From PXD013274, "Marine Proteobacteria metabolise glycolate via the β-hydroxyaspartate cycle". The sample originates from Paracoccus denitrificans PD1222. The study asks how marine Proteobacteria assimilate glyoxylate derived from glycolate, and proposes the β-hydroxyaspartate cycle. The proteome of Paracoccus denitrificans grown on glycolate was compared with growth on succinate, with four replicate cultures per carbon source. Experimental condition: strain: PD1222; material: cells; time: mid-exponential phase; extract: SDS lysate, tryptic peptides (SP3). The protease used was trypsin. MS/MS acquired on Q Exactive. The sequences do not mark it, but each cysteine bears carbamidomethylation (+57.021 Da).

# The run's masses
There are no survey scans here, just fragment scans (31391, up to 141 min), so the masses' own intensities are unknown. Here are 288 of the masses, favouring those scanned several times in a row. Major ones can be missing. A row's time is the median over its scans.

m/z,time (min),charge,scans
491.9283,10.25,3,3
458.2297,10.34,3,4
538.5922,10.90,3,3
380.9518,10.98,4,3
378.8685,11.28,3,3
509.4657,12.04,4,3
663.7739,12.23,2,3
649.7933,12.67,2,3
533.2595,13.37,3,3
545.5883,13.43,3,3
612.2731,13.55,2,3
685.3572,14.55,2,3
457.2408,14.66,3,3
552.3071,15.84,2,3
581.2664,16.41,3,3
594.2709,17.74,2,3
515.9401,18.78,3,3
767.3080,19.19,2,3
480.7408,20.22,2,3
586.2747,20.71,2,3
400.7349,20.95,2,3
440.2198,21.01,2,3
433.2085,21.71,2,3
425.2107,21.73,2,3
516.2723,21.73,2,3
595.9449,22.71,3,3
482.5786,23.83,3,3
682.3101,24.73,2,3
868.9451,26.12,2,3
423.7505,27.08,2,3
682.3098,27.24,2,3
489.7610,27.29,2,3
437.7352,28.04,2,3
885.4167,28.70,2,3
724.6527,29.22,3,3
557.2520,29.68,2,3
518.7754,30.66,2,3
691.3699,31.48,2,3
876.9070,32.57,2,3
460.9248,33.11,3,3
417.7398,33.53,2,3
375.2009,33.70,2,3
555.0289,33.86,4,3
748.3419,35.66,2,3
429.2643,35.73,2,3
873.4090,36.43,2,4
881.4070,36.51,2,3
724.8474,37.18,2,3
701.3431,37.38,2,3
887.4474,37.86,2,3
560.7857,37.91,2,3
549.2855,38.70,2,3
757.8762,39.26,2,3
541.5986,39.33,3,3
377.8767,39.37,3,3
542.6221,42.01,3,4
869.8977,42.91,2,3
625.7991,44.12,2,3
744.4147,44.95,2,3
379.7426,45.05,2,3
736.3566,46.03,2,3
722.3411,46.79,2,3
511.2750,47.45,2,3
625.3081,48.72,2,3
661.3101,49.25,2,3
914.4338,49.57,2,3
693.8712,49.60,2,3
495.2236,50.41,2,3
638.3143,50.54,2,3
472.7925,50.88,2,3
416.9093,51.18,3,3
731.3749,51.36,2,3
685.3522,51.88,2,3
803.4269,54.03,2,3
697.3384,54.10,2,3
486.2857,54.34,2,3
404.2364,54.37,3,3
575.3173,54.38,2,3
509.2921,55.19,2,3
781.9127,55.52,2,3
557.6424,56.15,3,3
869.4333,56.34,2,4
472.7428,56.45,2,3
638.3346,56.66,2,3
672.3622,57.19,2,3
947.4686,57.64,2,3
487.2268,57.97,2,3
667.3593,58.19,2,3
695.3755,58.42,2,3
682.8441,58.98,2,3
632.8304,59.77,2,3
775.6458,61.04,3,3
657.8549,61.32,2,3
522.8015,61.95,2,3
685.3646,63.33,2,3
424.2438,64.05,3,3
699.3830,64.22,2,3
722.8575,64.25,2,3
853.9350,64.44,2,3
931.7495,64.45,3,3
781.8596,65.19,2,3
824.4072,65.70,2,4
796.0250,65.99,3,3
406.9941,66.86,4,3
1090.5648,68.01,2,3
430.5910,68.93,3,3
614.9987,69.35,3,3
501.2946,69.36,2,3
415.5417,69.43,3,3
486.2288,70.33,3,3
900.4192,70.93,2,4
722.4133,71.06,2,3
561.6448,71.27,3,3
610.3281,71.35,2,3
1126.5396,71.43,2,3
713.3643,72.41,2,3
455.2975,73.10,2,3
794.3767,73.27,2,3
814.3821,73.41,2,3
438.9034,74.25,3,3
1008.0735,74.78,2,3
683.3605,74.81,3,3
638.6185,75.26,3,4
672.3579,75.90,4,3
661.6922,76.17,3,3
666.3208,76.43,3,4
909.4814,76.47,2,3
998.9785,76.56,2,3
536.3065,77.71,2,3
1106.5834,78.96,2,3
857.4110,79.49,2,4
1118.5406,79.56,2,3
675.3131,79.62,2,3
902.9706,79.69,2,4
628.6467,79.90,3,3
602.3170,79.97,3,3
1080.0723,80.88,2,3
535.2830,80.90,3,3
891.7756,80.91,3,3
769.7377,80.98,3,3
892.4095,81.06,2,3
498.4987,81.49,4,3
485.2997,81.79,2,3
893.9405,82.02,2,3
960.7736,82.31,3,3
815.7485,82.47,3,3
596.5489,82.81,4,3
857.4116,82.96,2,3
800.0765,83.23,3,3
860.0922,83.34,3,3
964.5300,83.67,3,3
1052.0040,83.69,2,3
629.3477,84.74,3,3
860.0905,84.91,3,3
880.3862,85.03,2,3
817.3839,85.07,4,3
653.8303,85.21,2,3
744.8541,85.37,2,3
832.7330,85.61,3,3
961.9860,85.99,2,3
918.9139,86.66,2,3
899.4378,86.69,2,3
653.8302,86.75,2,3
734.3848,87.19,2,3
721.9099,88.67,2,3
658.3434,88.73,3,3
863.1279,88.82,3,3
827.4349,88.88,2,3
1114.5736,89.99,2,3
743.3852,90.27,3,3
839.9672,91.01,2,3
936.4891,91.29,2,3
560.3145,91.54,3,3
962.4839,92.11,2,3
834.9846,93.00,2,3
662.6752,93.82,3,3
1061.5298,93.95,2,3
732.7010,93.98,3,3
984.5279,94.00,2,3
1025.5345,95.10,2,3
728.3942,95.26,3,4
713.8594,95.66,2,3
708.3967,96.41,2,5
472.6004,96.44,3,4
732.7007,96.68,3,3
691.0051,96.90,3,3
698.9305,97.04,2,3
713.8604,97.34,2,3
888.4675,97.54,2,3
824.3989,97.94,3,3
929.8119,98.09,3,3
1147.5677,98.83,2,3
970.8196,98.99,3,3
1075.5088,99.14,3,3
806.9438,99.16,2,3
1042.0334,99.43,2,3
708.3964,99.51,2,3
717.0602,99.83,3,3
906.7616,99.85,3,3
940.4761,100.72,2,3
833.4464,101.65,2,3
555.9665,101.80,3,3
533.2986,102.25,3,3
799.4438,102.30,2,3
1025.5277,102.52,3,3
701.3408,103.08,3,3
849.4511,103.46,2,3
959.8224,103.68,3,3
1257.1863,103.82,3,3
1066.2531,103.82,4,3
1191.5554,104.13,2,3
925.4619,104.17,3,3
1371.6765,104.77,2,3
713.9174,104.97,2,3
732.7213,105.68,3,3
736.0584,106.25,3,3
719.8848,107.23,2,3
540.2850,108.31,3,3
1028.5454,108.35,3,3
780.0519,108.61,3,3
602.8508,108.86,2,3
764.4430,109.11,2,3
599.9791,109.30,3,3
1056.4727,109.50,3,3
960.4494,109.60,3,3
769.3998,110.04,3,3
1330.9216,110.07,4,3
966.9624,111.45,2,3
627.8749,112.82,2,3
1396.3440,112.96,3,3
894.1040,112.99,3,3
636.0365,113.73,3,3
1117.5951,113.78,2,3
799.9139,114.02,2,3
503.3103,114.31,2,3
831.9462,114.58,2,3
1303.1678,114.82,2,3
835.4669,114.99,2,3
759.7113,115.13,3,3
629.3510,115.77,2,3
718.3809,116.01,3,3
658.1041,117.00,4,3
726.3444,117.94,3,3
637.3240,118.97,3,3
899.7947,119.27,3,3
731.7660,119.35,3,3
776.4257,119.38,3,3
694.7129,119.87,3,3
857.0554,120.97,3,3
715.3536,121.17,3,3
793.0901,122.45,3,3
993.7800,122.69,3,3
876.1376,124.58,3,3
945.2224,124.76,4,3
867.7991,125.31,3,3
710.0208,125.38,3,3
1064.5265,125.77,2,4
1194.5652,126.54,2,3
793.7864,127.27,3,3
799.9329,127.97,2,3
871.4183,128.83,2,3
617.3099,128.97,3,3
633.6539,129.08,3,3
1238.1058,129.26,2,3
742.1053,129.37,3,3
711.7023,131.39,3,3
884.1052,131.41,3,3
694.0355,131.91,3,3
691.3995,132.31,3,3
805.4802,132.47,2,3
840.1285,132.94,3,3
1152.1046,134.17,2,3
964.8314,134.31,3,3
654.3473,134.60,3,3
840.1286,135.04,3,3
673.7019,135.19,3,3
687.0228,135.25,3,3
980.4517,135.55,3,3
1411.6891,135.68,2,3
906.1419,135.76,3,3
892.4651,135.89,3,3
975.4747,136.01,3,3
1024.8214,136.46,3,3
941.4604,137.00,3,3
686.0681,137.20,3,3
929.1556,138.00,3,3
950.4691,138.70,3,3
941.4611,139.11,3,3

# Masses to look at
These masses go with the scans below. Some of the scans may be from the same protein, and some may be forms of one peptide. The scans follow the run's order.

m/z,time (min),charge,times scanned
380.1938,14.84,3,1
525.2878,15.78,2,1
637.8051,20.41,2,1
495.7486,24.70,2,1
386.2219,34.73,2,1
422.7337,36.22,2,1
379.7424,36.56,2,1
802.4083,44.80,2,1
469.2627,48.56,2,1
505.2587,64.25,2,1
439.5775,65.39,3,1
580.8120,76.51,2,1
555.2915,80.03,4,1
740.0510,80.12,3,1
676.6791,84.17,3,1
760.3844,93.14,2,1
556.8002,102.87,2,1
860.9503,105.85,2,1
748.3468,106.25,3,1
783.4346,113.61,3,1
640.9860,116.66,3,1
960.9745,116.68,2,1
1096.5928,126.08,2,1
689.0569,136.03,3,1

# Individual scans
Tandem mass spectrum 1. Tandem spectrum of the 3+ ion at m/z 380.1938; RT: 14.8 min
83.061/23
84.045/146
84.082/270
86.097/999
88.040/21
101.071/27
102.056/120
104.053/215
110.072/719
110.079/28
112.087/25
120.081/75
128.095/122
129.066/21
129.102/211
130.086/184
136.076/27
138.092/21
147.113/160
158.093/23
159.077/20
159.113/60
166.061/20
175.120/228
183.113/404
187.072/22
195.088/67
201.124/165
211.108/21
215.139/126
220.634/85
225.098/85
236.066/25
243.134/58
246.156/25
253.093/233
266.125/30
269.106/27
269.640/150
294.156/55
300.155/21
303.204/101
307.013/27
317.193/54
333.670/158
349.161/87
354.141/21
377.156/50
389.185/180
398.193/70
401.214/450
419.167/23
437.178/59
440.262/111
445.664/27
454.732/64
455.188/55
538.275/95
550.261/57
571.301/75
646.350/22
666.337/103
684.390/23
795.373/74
Assigned peaks: y1 +K at 147.11, y3 +GV at 303.20, y4 +H at 440.26, y4++ at 220.63, y5 +M at 571.30, y6 +I at 684.39, b2 +DH at 253.09, b3 +T at 354.14, b4 +T at 455.19, y1-H2O at 129.10, y1-NH3 at 130.09, b4-H2O at 437.18, b5-H2O at 550.26, a1 at 88.04, a2 at 225.10, int. HG at 195.09, int. TI at 215.14, int. MH at 269.11, int. HGV at 294.16, imm. K-NH3 at 84.08, imm. L/I at 86.10, imm. M at 104.05, imm. H at 110.07
Plausible peptides:
#1 DHTTIMHGVK [0.99]

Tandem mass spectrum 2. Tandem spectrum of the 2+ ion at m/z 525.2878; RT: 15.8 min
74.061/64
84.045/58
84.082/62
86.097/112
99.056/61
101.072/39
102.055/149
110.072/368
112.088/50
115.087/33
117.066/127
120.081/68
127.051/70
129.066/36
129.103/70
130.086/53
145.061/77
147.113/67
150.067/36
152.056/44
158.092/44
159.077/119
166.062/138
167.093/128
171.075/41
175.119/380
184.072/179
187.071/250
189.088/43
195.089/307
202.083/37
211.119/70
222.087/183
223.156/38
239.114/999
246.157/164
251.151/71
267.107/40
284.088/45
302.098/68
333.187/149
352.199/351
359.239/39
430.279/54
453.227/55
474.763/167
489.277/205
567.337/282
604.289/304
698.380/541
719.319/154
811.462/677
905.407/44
Assigned peaks: y1 +R at 175.12, y2 +A at 246.16, y3 +I at 359.24, y4 +A at 430.28, y5 +H at 567.34, y6 +M at 698.38, y7 +L at 811.46, y8++ +H at 474.76, b2 +TH at 239.11, b3 +L at 352.20, y1-NH3 at 158.09, a1 at 74.06, a2 at 211.12, int. HL-CO at 223.16, int. HL at 251.15, int. LMHA at 453.23, imm. L/I at 86.10, imm. H at 110.07, imm. R-NH3 at 112.09
Plausible peptides:
#1 THLMHAIAR [0.99]

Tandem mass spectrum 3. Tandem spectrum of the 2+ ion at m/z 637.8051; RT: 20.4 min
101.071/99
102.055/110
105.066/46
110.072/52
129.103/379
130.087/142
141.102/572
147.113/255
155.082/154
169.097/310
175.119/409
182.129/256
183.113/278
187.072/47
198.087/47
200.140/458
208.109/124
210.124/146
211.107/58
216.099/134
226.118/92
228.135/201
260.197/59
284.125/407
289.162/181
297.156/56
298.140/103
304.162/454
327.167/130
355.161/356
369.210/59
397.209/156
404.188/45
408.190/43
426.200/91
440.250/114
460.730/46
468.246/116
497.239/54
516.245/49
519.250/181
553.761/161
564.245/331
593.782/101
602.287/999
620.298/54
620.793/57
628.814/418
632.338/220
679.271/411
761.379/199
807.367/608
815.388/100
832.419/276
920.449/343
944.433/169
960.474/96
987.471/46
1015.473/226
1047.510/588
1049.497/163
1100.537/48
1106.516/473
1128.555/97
Assigned peaks: y1 +R at 175.12, y2 +E at 304.16, y4 +ME at 564.25, y5 +D at 679.27, y6 +K at 807.37, y6++ at 404.19, y7 +I at 920.45, y7++ at 460.73, y8 +E at 1049.50, y9 +G at 1106.52, y9++ at 553.76, y10++ +P at 602.29, b2 +AP at 169.10, b3 +G at 226.12, b4 +E at 355.16, b5 +I at 468.25, y8-H2O++ at 516.25, b3-H2O at 208.11, a2 at 141.10, a4 at 327.17, a5 at 440.25, int. PG at 155.08, int. GE at 187.07, int. PGE at 284.13, int. PGEI at 397.21, imm. E at 102.06
Plausible peptides:
#1 APGEIKDMEER [0.99]
Probable second peptide in the scan: QVSQAELTENR, charge 2, m/z 637.82; its peaks: b2 at 228.14, y2 at 289.16, y4 at 519.25, y5 at 632.34, y6 at 761.38, y7 at 832.42, y8 at 960.47, y9 at 1047.51

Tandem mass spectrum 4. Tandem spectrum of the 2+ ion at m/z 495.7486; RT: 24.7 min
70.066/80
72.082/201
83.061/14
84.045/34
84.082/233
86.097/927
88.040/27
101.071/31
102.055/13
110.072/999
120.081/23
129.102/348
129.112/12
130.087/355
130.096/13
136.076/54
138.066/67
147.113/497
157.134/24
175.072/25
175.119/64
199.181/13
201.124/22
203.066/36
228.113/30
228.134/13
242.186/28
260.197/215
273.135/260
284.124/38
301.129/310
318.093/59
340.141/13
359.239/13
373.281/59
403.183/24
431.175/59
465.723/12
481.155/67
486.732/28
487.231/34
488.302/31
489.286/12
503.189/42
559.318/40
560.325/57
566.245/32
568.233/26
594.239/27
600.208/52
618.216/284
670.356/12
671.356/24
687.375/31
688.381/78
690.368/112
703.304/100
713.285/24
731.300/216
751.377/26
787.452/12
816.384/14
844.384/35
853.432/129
Assigned peaks: y1 +K at 147.11, y2 +L at 260.20, y3 +I at 373.28, y6 +SDD at 690.37, y7 +Y at 853.43, b2 +HY at 301.13, b4 +SD at 503.19, b5 +D at 618.22, b6 +I at 731.30, b7 +L at 844.38, y1-H2O at 129.10, y1-NH3 at 130.09, y2-H2O at 242.19, b5-H2O at 600.21, b6-H2O at 713.29, a2 at 273.14, a6 at 703.30, a7 at 816.38, prec-NH3++ at 487.23, int. SD-CO at 175.07, int. SD at 203.07, int. SDD at 318.09, int. SDDI at 431.18, int. YSDD at 481.16, imm. K-NH3 at 84.08, imm. L/I at 86.10, imm. D at 88.04, imm. H at 110.07, imm. Y at 136.08
Plausible peptides:
#1 HYSDDILK [0.99]

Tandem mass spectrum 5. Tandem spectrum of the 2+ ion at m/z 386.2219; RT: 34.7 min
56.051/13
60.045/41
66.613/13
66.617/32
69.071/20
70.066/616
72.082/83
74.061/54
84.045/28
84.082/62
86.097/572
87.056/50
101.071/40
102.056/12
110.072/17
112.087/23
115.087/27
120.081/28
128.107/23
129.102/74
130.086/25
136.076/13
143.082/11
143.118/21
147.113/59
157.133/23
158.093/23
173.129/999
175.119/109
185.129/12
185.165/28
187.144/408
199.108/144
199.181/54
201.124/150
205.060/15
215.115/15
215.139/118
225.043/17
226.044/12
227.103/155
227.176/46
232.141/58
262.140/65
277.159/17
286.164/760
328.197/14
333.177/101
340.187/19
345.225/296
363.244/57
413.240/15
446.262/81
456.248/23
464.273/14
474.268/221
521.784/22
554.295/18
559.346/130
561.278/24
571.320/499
Assigned peaks: y1 +R at 175.12, y2 +G at 232.14, y3 +I at 345.23, y4 +E at 474.27, y5 +P at 571.32, y5++ at 286.16, b2 +SL at 201.12, y1-NH3 at 158.09, y2-NH3 at 215.12, y3-NH3 at 328.20, y5-NH3 at 554.30, y5-H2O++ at 277.16, a1 at 60.05, a2 at 173.13, int. PE-CO at 199.11, int. PE at 227.10, int. LPE at 340.19, imm. P at 70.07, imm. E-H2O at 84.05, imm. L/I at 86.10, imm. E at 102.06, imm. R-NH3 at 112.09
Plausible peptides:
#1 SLPEIGR [0.98]

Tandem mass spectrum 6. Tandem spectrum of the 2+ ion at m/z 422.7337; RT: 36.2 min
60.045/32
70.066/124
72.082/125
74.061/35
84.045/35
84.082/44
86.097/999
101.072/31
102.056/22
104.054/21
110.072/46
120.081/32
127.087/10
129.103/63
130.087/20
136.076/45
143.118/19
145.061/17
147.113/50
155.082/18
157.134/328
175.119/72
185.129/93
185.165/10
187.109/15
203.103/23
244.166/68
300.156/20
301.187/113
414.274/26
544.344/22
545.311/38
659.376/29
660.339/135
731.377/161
Assigned peaks: y1 +K at 147.11, y2 +P at 244.17, y3 +G at 301.19, y4 +I at 414.27, y5 +M at 545.31, y6 +D at 660.34, y7 +A at 731.38, b2 +LA at 185.13, b3 +D at 300.16, y1-H2O at 129.10, y1-NH3 at 130.09, a2 at 157.13, int. GP-CO at 127.09, int. GP at 155.08, imm. P at 70.07, imm. K-NH3 at 84.08, imm. L/I at 86.10, imm. M at 104.05
Plausible peptides:
#1 LADMIGPK [0.99]

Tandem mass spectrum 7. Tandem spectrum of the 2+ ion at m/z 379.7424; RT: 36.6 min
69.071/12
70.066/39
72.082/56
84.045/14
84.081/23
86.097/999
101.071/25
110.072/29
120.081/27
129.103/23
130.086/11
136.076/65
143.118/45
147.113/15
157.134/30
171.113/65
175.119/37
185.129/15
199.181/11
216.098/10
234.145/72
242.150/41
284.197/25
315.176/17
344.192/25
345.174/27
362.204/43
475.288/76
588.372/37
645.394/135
Assigned peaks: y1 +K at 147.11, y2 +S at 234.15, y3 +Q at 362.20, y4 +L at 475.29, y5 +I at 588.37, y6 +G at 645.39, b2 +LG at 171.11, b3 +I at 284.20, y1-H2O at 129.10, y1-NH3 at 130.09, y3-H2O at 344.19, y3-NH3 at 345.17, a2 at 143.12, int. QS at 216.10, int. LQ at 242.15, imm. Q-NH3 at 84.05, imm. K-NH3 at 84.08, imm. L/I at 86.10, imm. Q at 101.07
Plausible peptides:
#1 LGILQSK [0.99]

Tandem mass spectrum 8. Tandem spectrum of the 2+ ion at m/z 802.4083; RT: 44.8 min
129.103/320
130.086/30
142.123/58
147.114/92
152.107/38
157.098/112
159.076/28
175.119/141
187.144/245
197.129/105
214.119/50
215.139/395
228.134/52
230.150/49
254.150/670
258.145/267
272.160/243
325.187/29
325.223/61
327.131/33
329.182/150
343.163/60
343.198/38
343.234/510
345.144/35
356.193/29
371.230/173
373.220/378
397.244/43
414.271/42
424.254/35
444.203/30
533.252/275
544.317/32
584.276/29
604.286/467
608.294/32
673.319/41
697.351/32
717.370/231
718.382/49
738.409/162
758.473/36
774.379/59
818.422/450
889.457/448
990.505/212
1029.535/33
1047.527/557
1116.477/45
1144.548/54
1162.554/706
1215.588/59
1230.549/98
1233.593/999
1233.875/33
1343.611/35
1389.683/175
Assigned peaks: y1 +R at 175.12, y3 +PT at 373.22, y4 +C at 533.25, y5 +A at 604.29, y6 +I at 717.37, y7 +T at 818.42, y8 +A at 889.46, y9 +T at 990.51, y10 +G at 1047.53, y11 +D at 1162.55, y12 +A at 1233.59, y14 +GV at 1389.68, b2 +LT at 215.14, b3 +G at 272.16, b4 +V at 371.23, y3-NH3 at 356.19, y11-H2O at 1144.55, y12-H2O at 1215.59, y12-H2O++ at 608.29, b2-H2O at 197.13, b3-H2O at 254.15, b5-H2O at 424.25, b8-H2O at 697.35, a2 at 187.14, a4 at 343.23, int. GV-CO at 129.10, int. GV at 157.10, int. TG at 159.08, int. GVA at 228.13, int. TGV at 258.15, int. TGVA at 329.18, int. GVAD at 343.16, int. ADGT at 345.14
Plausible peptides:
#1 LTGVADGTATIACPTR [0.99]

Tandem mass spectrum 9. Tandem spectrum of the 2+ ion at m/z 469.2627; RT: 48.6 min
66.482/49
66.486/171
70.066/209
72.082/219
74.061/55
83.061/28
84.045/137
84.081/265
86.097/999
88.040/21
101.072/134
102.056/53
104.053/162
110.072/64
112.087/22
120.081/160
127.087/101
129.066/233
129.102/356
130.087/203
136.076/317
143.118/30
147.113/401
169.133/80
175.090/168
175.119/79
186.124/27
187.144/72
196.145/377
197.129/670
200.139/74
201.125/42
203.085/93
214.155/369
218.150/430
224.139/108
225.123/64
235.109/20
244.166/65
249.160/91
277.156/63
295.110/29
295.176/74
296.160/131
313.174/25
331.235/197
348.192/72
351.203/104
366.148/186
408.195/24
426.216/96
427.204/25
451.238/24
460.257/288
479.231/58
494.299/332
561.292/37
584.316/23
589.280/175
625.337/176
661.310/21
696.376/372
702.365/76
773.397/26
Assigned peaks: y1 +K at 147.11, y2 +A at 218.15, y3 +L at 331.24, y4 +Y at 494.30, y5 +M at 625.34, y5++ at 313.17, y6 +A at 696.38, y1-H2O at 129.10, y1-NH3 at 130.09, y2-H2O at 200.14, y2-NH3 at 201.13, b2-H2O at 224.14, b2-NH3 at 225.12, b3-H2O at 295.18, b3-NH3 at 296.16, b4-H2O at 426.22, b4-NH3 at 427.20, b5-H2O at 589.28, b6-H2O at 702.37, b7-H2O at 773.40, a1 at 101.07, a2 at 214.16, prec-H2O++ at 460.26, int. AM-CO at 175.09, int. AM at 203.09, int. YL-CO at 249.16, int. YL at 277.16, int. MY at 295.11, int. YLA at 348.19, int. AMY at 366.15, int. MYL at 408.20, int. IAMY at 479.23, imm. Q-NH3 at 84.05, imm. K-NH3 at 84.08, imm. L/I at 86.10, imm. M at 104.05, imm. Y at 136.08
Plausible peptides:
#1 QIAMYLAK [0.99]

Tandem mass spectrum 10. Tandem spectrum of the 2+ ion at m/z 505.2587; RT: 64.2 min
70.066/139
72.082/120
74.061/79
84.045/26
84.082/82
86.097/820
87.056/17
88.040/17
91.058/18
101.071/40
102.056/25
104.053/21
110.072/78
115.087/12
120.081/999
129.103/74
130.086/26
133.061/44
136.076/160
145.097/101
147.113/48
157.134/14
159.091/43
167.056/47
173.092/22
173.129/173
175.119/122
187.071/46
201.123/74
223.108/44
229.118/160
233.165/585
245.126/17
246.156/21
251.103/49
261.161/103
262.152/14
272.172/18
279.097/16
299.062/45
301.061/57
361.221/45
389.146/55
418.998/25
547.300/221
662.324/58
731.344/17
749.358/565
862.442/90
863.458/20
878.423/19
Assigned peaks: y1 +R at 175.12, y2 +S at 262.15, y3 +V at 361.22, y4 +W at 547.30, y5 +D at 662.32, y6 +S at 749.36, y7 +L at 862.44, b2 +FL at 261.16, y2-NH3 at 245.13, y6-H2O at 731.34, a2 at 233.17, int. LS-CO at 173.13, int. LS at 201.12, int. SDW at 389.15, imm. V at 72.08, imm. L/I at 86.10, imm. D at 88.04, imm. F at 120.08, imm. W at 159.09
Plausible peptides:
#1 FLSDWVSR [0.99]

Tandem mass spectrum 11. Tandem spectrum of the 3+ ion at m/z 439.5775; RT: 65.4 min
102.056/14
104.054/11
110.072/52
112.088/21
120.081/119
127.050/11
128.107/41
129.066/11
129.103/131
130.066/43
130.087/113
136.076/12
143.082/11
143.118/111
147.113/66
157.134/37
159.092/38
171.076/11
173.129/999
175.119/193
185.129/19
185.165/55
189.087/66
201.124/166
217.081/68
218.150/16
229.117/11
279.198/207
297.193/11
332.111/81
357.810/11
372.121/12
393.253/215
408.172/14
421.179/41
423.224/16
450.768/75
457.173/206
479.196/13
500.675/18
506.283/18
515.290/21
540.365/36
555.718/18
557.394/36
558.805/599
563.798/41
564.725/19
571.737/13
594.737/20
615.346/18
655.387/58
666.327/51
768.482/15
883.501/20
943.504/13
Assigned peaks: y1 +R at 175.12, y4 +LLR at 557.39, y4++ at 279.20, y6++ +ID at 393.25, y7++ +D at 450.77, y8++ +E at 515.29, y9++ +S at 558.81, y10++ +L at 615.35, b2 +SL at 201.12, y4-NH3 at 540.37, y5-NH3 at 655.39, y7-NH3 at 883.50, y8-H2O++ at 506.28, a2 at 173.13, int. SE-CO at 189.09, int. SE at 217.08, int. DI at 229.12, int. SED at 332.11, imm. E at 102.06, imm. R-NH3 at 112.09
Plausible peptides:
#1 SLSEDIDLLRR [0.99]

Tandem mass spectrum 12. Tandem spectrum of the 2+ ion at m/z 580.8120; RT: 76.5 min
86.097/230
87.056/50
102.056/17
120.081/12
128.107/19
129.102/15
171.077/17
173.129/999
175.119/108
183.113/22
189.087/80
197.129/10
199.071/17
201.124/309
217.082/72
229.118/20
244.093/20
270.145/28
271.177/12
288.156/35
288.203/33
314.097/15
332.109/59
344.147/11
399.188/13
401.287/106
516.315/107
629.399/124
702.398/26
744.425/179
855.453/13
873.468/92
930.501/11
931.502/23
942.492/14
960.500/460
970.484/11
Compared with scan 11, the neutral mass is about 156.10 Da lighter. Shared peaks include that scan's b2 and y1. Shifted by that mass: scan 11's y4 to 401.29 (y3 here).
Assigned peaks: y1 +R at 175.12, y2 +L at 288.20, y3 +L at 401.29, y4 +D at 516.32, y5 +I at 629.40, y6 +D at 744.43, y7 +E at 873.47, y8 +S at 960.50, b2 +SL at 201.12, b3 +S at 288.16, y2-NH3 at 271.18, y7-H2O at 855.45, y8-H2O at 942.49, b2-H2O at 183.11, b3-H2O at 270.15, b4-H2O at 399.19, a2 at 173.13, int. SE-CO at 189.09, int. SE-H2O at 199.07, int. SE at 217.08, int. DI at 229.12, int. SED-H2O at 314.10, int. SED at 332.11, int. DID at 344.15, imm. L/I at 86.10, imm. E at 102.06
Plausible peptides:
#1 SLSEDIDLLR [0.99]

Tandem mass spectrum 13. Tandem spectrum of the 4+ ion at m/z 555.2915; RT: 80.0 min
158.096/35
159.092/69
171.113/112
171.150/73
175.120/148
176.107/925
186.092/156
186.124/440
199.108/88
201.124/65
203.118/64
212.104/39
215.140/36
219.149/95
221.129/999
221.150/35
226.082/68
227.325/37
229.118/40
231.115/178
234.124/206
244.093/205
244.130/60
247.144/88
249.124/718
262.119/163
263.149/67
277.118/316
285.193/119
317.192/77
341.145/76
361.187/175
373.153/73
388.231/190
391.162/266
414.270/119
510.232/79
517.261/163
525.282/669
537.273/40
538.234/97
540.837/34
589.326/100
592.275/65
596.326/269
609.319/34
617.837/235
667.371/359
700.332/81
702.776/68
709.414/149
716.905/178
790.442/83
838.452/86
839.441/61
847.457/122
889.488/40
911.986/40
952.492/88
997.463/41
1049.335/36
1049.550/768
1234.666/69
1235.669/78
Assigned peaks: y1 +R at 175.12, y3 +AA at 317.19, y4 +A at 388.23, y5++ +H at 263.15, y6 +A at 596.33, y7 +L at 709.41, y8 +E at 838.45, y9 +N at 952.49, y10 +P at 1049.55, y11++ +K at 589.33, y12 +G at 1234.67, y12++ at 617.84, y13++ +V at 667.37, y14++ +V at 716.91, y15++ +F at 790.44, y16++ +N at 847.46, y17++ +E at 911.99, b2 +FT at 249.12, y12-NH3++ at 609.32, b2-H2O at 231.12, a2 at 221.13, int. GK at 186.12, int. PN at 212.10, int. FV-CO at 219.15, int. EN-H2O at 226.08, int. NF-CO at 234.12, int. EN at 244.09, int. FV at 247.14, int. NF at 262.12, int. FE at 277.12, int. VGK at 285.19, int. PNE at 341.15, int. NFV at 361.19, int. FEN-H2O at 373.15, int. FEN at 391.16, y12 13C at 1235.67
Plausible peptides:
#1 FTFENFVVGKPNELAHAAAR [0.99]

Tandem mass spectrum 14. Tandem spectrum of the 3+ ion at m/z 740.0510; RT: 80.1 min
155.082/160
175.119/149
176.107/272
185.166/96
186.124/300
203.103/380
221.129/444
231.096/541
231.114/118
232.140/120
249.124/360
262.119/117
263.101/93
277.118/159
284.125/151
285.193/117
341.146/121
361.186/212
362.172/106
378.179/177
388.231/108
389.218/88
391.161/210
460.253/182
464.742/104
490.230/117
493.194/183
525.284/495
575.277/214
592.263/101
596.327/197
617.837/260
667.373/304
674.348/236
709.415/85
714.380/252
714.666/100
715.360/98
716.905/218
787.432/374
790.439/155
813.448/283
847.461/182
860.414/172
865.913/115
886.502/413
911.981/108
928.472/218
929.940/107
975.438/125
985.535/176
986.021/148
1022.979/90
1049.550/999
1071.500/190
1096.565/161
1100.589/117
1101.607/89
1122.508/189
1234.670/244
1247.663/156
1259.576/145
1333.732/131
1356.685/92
The same neutral mass as scan 13, in a different charge state and at about the same time. The peaks in common include scan 13's y10, y12, y12++, y13++, y14++, y15++, y16++ and y17++.
Assigned peaks: y1 +R at 175.12, y4 +AAA at 388.23, y5 +H at 525.28, y6 +A at 596.33, y7 +L at 709.42, y10 +PNE at 1049.55, y12 +GK at 1234.67, y12++ at 617.84, y13 +V at 1333.73, y13++ at 667.37, y14++ +V at 716.91, y15++ +F at 790.44, y16++ +N at 847.46, y17++ +E at 911.98, b2 +FT at 249.12, b2-H2O at 231.11, b3-H2O at 378.18, a2 at 221.13, int. VGK at 285.19, int. PNE at 341.15, int. NFV at 361.19, int. FEN at 391.16, int. ENFV at 490.23
Plausible peptides:
#1 FTFENFVVGKPNELAHAAAR [0.99]
Probable second peptide in the scan: TEFDVVLVDAGANK, charge 2, m/z 739.38; its peaks: b2 at 231.10, y4 at 389.22, y5 at 460.25, b4 at 493.19, y6 at 575.28, b5 at 592.26, y7 at 674.35, y8 at 787.43, y9 at 886.50, y11 at 1100.59, y12 at 1247.66

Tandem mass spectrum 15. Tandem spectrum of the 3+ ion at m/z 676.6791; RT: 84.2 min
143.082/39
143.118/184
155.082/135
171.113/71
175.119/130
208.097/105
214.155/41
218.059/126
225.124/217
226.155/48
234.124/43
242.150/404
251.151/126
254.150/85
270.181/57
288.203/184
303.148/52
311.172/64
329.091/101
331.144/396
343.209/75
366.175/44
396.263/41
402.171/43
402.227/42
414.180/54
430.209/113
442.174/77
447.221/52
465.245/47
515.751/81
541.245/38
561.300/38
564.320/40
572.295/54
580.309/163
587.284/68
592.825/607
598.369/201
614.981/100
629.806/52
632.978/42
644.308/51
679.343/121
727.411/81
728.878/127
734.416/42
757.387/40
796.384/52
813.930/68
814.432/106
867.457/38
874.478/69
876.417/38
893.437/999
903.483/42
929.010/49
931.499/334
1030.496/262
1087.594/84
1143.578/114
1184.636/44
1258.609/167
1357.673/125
Assigned peaks: y1 +R at 175.12, y2 +L at 288.20, y4 +YE at 580.31, y6 +TD at 796.38, y7 +P at 893.44, y7++ at 447.22, y8 +H at 1030.50, y8++ at 515.75, y9 +L at 1143.58, y10 +D at 1258.61, y10++ at 629.81, y11 +V at 1357.67, y11++ at 679.34, y12++ +V at 728.88, y14++ +GL at 813.93, b2 +LQ at 242.15, y7-NH3 at 876.42, b2-NH3 at 225.12, b4-NH3 at 442.17, a2 at 214.16, int. GL-CO at 143.12, int. GL at 171.11, int. CG at 218.06, int. LH at 251.15, int. GLV at 270.18, int. CGL at 331.14, int. DLH at 366.18, int. CGLV at 430.21, int. VDLH at 465.25, y14++ 13C at 814.43
Plausible peptides:
#1 LQCGLVVDLHPTDYELR [0.99]

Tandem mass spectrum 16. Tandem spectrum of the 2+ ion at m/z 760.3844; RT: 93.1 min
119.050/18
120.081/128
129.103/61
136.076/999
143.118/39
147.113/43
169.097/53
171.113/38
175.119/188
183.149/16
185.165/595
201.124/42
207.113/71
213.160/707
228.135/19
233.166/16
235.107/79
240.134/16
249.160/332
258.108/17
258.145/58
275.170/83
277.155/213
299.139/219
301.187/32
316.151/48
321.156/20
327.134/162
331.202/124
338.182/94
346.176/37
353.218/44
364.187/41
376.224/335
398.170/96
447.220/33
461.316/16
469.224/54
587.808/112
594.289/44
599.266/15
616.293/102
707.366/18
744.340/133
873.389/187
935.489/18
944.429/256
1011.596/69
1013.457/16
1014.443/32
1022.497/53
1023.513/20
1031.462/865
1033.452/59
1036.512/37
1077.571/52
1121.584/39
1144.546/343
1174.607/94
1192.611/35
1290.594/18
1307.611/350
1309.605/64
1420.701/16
Assigned peaks: y1 +R at 175.12, y2 +Y at 338.18, y3 +M at 469.22, y4 +F at 616.29, y6 +EQ at 873.39, y7 +A at 944.43, y8 +S at 1031.46, y9 +L at 1144.55, y10 +Y at 1307.61, y11 +L at 1420.70, b2 +VL at 213.16, b3 +Y at 376.22, y2-NH3 at 321.16, y4-NH3 at 599.27, y8-H2O at 1013.46, y8-NH3 at 1014.44, y10-NH3 at 1290.59, a2 at 185.17, int. LS at 201.12, int. LY-CO at 249.16, int. EQ at 258.11, int. LY at 277.16, int. YLS-H2O at 346.18, int. YLS at 364.19, imm. F at 120.08, imm. Y at 136.08
Plausible peptides:
#1 VLYLSAEQFMYR [0.99]

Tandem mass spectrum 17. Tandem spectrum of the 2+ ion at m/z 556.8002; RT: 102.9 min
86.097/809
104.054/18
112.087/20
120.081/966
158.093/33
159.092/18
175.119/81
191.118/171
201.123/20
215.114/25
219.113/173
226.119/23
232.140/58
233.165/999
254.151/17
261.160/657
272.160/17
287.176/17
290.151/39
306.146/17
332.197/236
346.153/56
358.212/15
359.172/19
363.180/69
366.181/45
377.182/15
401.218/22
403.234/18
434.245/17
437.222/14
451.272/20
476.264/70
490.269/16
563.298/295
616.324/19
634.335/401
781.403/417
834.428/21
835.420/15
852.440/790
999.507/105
Assigned peaks: y1 +R at 175.12, y2 +G at 232.14, y3 +M at 363.18, y4 +L at 476.26, y5 +S at 563.30, y6 +A at 634.34, y7 +F at 781.40, y8 +A at 852.44, y9 +F at 999.51, b2 +LF at 261.16, b3 +A at 332.20, y1-NH3 at 158.09, y2-NH3 at 215.11, y3-NH3 at 346.15, y6-H2O at 616.32, y8-H2O at 834.43, y8-NH3 at 835.42, a2 at 233.17, int. FA-CO at 191.12, int. SL at 201.12, int. FA at 219.11, int. ASL-H2O at 254.15, int. ASL at 272.16, int. AFA at 290.15, int. FAS at 306.15, int. FAF at 366.18, int. AFAS at 377.18, imm. L/I at 86.10, imm. M at 104.05, imm. R-NH3 at 112.09, imm. F at 120.08
Plausible peptides:
#1 LFAFASLMGR [0.99]

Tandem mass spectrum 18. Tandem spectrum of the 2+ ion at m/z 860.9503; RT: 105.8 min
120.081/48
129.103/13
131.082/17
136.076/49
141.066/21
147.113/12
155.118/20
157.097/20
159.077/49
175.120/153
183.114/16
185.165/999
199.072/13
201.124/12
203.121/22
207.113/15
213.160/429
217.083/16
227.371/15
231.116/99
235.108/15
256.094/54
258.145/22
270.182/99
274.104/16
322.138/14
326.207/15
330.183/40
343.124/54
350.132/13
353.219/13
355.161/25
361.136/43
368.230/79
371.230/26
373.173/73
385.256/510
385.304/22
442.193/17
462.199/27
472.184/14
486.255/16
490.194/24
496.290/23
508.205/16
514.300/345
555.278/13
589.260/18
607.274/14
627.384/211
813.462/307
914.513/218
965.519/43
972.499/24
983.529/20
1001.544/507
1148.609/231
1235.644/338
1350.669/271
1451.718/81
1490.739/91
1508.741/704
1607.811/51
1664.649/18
Assigned peaks: y1 +R at 175.12, y3 +PL at 385.26, y4 +E at 514.30, y5 +I at 627.38, y6 +W at 813.46, y7 +T at 914.51, y8 +S at 1001.54, y9 +F at 1148.61, y10 +S at 1235.64, y11 +D at 1350.67, y12 +T at 1451.72, y13 +G at 1508.74, y14 +V at 1607.81, b2 +IV at 213.16, b3 +G at 270.18, b4 +T at 371.23, b5 +D at 486.26, y3-NH3 at 368.23, y4-H2O at 496.29, y8-H2O at 983.53, y13-H2O at 1490.74, b4-H2O at 353.22, b6-H2O at 555.28, a2 at 185.17, int. VG-CO at 129.10, int. GT-CO at 131.08, int. GT-H2O at 141.07, int. VG at 157.10, int. GT at 159.08, int. TD-H2O at 199.07, int. SF-CO at 207.11, int. TD at 217.08, int. SF at 235.11, int. GTD-H2O at 256.09, int. VGT at 258.15, int. GTD at 274.10, int. SFS at 322.14, int. DSF at 350.13, int. GTDS at 361.14, int. VGTD at 373.17, imm. F at 120.08
Plausible peptides:
#1 IVGTDSFSTWIEPLR [0.99]

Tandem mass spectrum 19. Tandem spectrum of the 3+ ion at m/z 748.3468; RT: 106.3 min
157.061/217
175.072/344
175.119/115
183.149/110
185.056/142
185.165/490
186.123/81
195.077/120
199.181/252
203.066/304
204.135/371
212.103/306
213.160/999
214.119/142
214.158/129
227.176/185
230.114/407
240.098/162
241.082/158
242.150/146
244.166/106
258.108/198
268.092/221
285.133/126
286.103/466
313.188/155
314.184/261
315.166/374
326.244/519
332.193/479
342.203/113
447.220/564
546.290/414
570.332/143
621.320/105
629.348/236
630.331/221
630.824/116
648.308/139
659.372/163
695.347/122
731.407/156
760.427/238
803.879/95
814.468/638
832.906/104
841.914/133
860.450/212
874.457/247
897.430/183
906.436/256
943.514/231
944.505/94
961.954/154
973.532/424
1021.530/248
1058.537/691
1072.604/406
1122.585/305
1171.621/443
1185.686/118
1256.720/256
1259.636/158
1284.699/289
Assigned peaks: y2 +GK at 204.14, y3 +Q at 332.19, y4 +D at 447.22, y5 +V at 546.29, y6 +L at 659.37, y7 +T at 760.43, y8 +N at 874.46, y9 +F at 1021.53, y10 +T at 1122.59, y11 +H at 1259.64, y11++ at 630.33, y14++ +EFF at 841.91, y15++ +E at 906.44, b2 +DS at 203.07, y2-H2O at 186.12, y3-H2O at 314.18, y3-NH3 at 315.17, y11-H2O++ at 621.32, y12-NH3++ at 695.35, y14-H2O++ at 832.91, y15-H2O++ at 897.43, y16-NH3++ at 961.95, b2-H2O at 185.06, b3-H2O at 286.10, a2 at 175.07
Plausible peptides:
#1 DSTQEEFFHTFNTLVDQGK [0.99]

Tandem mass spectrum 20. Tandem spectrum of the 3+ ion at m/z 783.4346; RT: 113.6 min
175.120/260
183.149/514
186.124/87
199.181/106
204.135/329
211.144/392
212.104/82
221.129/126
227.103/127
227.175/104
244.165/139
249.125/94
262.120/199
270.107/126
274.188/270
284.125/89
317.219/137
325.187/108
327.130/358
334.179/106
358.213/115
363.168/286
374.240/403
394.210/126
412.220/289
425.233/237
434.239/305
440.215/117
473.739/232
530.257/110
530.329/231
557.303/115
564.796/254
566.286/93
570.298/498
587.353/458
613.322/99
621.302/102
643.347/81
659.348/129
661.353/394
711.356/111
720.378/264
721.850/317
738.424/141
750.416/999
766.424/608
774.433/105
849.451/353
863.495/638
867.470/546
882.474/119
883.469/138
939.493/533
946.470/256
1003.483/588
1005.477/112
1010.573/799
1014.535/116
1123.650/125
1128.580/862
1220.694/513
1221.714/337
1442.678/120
Assigned peaks: y2 +GK at 204.14, y3 +L at 317.22, y4 +G at 374.24, y6 +GV at 530.33, y7 +G at 587.35, y8 +Y at 750.42, y9 +L at 863.50, y10 +F at 1010.57, y11 +L at 1123.65, y12 +P at 1220.69, b6 at 570.30, b7++ +P at 334.18, b8 +V at 766.42, b9 +T at 867.47, b9++ at 434.24, b10 +F at 1014.54, b11 +N at 1128.58, b11++ at 564.80, b12++ +P at 613.32, y2-H2O at 186.12, b9-H2O at 849.45, b9-H2O++ at 425.23, b13-NH3++ at 661.35, a8 at 738.42, int. PL-CO at 183.15, int. PL at 211.14, int. NP at 212.10, int. TF-CO at 221.13, int. TF at 249.13, int. FN at 262.12, int. NPL at 325.19, int. PLF at 358.21, int. TFN at 363.17
Plausible peptides:
#1 RVAEGGPVTFNPLFLYGGVGLGK [0.90]

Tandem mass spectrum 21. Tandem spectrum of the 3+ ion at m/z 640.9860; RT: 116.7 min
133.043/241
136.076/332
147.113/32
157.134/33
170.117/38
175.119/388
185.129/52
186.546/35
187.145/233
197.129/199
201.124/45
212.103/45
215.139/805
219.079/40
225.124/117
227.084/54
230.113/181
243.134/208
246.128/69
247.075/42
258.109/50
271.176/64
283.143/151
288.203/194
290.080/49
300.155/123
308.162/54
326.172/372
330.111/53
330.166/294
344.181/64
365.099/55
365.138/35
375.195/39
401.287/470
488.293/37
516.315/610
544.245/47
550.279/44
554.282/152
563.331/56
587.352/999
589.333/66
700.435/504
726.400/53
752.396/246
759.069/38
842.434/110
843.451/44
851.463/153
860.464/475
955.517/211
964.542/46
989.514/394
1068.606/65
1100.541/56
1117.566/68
Assigned peaks: y1 +R at 175.12, y2 +L at 288.20, y3 +I at 401.29, y4 +D at 516.32, y5 +A at 587.35, y6 +L at 700.44, y7 +C at 860.46, y8 +E at 989.51, y9 +Q at 1117.57, b2 +EI at 243.13, b3 +T at 344.18, y2-NH3 at 271.18, y9-NH3 at 1100.54, y9-H2O++ at 550.28, b2-H2O at 225.12, b3-H2O at 326.17, b5-H2O at 554.28, a2 at 215.14, int. LA-CO at 157.13, int. LA at 185.13, int. TQ-H2O at 212.10, int. DM-CO at 219.08, int. TQ at 230.11, int. DM at 247.08, int. QE at 258.11, int. EC at 290.08, int. LAD at 300.16, int. TLD at 330.17, imm. C(cam) at 133.04
Plausible peptides:
#1 EITLDMTQECLADILR [0.99]
Probable second peptide in the scan: ASIDRLDAILVYTLAER, charge 3, m/z 640.36; its peaks: y5 at 589.33, y6 at 752.40, b8 at 842.43, y7 at 851.46, b9 at 955.52, y8 at 964.54, b10 at 1068.61

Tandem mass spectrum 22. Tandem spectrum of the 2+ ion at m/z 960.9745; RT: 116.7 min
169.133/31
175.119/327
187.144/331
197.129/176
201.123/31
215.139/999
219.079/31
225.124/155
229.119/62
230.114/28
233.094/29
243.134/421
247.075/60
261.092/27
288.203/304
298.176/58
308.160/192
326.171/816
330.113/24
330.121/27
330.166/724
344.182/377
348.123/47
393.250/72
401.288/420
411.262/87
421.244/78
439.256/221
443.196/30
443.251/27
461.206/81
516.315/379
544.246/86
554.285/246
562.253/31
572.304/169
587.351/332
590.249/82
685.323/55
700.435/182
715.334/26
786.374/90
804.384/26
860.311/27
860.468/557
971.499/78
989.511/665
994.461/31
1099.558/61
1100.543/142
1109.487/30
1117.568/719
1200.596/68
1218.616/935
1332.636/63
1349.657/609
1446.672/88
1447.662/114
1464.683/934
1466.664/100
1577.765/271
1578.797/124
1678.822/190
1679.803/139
The same neutral mass as scan 21, in a different charge state and at about the same time. The peaks in common include that scan's y2, y3, y4, y5, y6, y7, y8 and y9.
Assigned peaks: y1 +R at 175.12, y2 +L at 288.20, y3 +I at 401.29, y4 +D at 516.32, y5 +A at 587.35, y6 +L at 700.44, y7 +C at 860.47, y8 +E at 989.51, y9 +Q at 1117.57, y10 +T at 1218.62, y11 +M at 1349.66, y12 +D at 1464.68, y13 +L at 1577.77, y14 +T at 1678.82, b2 +EI at 243.13, b3 +T at 344.18, b7 at 804.38, y8-H2O at 971.50, y9-H2O at 1099.56, y9-NH3 at 1100.54, y10-H2O at 1200.60, y11-NH3 at 1332.64, y12-H2O at 1446.67, y12-NH3 at 1447.66, b2-H2O at 225.12, b3-H2O at 326.17, b4-H2O at 439.26, b5-H2O at 554.29, b6-H2O at 685.32, b7-H2O at 786.37, a2 at 215.14, int. LD-CO at 201.12, int. DM-CO at 219.08, int. LD at 229.12, int. TQ at 230.11, int. MT at 233.09, int. DM at 247.08, int. DMT-H2O at 330.11, int. TLD at 330.17, int. DMT at 348.12, int. ITLD at 443.25, int. TLDM at 461.21
Plausible peptides:
#1 EITLDMTQECLADILR [0.99]

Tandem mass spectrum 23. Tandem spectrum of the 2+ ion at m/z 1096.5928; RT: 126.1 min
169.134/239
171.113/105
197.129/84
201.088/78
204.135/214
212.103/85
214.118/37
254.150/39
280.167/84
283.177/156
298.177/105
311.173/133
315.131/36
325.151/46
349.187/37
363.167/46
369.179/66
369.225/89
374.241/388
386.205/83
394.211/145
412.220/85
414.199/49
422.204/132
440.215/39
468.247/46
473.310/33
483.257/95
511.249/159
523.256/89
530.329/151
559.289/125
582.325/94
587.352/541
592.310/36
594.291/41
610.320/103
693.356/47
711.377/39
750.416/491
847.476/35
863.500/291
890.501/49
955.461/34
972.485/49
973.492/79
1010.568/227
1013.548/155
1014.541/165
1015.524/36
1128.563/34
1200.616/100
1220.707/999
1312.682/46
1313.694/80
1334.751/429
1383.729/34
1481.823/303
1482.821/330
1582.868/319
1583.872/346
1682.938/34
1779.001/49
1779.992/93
Against scan 20, this peptide measures about 156.11 Da lighter. The peaks in common include that scan's y2, y4, y6, y7, y8, y9, y10 and y12. Shifted by that mass: scan 20's b8 to 610.32 (b7 here), b11 to 972.49 (b10 here).
Assigned peaks: y2 +GK at 204.14, y4 +GL at 374.24, y5 +V at 473.31, y6 +G at 530.33, y7 +G at 587.35, y8 +Y at 750.42, y9 +L at 863.50, y10 +F at 1010.57, y12 +PL at 1220.71, y13 +N at 1334.75, y14 +F at 1481.82, y15 +T at 1582.87, y17 +PV at 1779.00, b2 +VA at 171.11, b5 +EGG at 414.20, b6 +P at 511.25, b7 +V at 610.32, b10 +TFN at 972.49, b7-H2O at 592.31, b8-H2O at 693.36, b10-NH3 at 955.46, a5 at 386.21, a6 at 483.26, a7 at 582.33, int. PV-CO at 169.13, int. PV at 197.13, int. AE at 201.09, int. NP at 212.10, int. GGV at 214.12, int. GPV at 254.15, int. PVT-H2O at 280.17, int. PVT at 298.18, int. GGPV at 311.17, int. AEGG at 315.13, int. TFN at 363.17, int. PVTFN at 559.29, y14 13C at 1482.82, y15 13C at 1583.87, y17 13C at 1779.99
Plausible peptides:
#1 VAEGGPVTFNPLFLYGGVGLGK [0.99]

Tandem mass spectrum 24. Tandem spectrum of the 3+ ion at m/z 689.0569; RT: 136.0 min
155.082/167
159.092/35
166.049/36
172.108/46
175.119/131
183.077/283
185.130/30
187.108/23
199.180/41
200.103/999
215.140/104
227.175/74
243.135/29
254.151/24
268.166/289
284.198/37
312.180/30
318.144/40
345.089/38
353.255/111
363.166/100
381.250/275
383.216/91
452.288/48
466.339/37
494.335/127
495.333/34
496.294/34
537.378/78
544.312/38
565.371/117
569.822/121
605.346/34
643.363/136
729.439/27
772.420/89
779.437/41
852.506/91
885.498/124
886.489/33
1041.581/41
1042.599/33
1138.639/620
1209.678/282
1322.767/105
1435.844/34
Assigned peaks: y1 +R at 175.12, y2 +H at 312.18, y3 +A at 383.22, y4 +L at 496.29, y5 +F at 643.36, y6 +E at 772.42, y7 +L at 885.50, y9 +GV at 1041.58, y10 +P at 1138.64, y10++ at 569.82, y11 +A at 1209.68, y11++ at 605.35, y12 +I at 1322.77, y13 +L at 1435.84, b2 +AQ at 200.10, b3 +Y at 363.17, b2-NH3 at 183.08, a2 at 172.11, int. PG at 155.08, int. IA at 185.13, int. LL-CO at 199.18, int. LE-CO at 215.14, int. LL at 227.18, int. LE at 243.14, int. PGV at 254.15, int. PGL at 268.17, int. GLL at 284.20, int. YPG at 318.14, int. PGLL at 381.25, int. PGLLI at 494.34, int. PGLLIA at 565.37
Plausible peptides:
#1 AQYPGLLIAPGVLEFLAHR [0.99]

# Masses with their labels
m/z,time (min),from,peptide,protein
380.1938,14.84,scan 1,DHTTIMHGVK,dnaA
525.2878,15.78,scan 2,THLMHAIAR,dnaA
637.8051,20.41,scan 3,APGEIKDMEER,dnaA
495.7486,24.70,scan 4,HYSDDILK,dnaA
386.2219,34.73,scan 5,SLPEIGR,dnaA
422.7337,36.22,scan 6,LADMIGPK,dnaA
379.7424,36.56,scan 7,LGILQSK,dnaA
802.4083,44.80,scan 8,LTGVADGTATIACPTR,dnaA
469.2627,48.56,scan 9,QIAMYLAK,dnaA
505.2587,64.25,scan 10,FLSDWVSR,dnaA
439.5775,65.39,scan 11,SLSEDIDLLRR,dnaA
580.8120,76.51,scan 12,SLSEDIDLLR,dnaA
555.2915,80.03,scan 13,FTFENFVVGKPNELAHAAAR,dnaA
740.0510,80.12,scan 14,FTFENFVVGKPNELAHAAAR,dnaA
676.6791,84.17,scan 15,LQCGLVVDLHPTDYELR,dnaA
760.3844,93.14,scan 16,VLYLSAEQFMYR,dnaA
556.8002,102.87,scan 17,LFAFASLMGR,dnaA
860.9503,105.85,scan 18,IVGTDSFSTWIEPLR,dnaA
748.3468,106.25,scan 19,DSTQEEFFHTFNTLVDQGK,dnaA
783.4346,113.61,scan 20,RVAEGGPVTFNPLFLYGGVGLGK,dnaA
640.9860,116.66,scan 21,EITLDMTQECLADILR,dnaA
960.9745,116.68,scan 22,EITLDMTQECLADILR,dnaA
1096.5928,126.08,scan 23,VAEGGPVTFNPLFLYGGVGLGK,dnaA
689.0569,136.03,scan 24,AQYPGLLIAPGVLEFLAHR,dnaA

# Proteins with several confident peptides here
- Scans 1, 2, 3, 4, 5, 6, 7, 8, 9, 10, 11, 12, 13, 14, 15, 16, 17, 18, 19, 20, 21, 22, 23 and 24: 22 peptides of Chromosomal replication initiator protein DnaA (dnaA, A1B5X3). These scans cover residues 15-61, 112-163, 174-185, 220-238, 247-257, 262-285, 291-309, 324-349, 372-379, 389-396, 402-408, 414-423 and 434-444 of its 448 residues.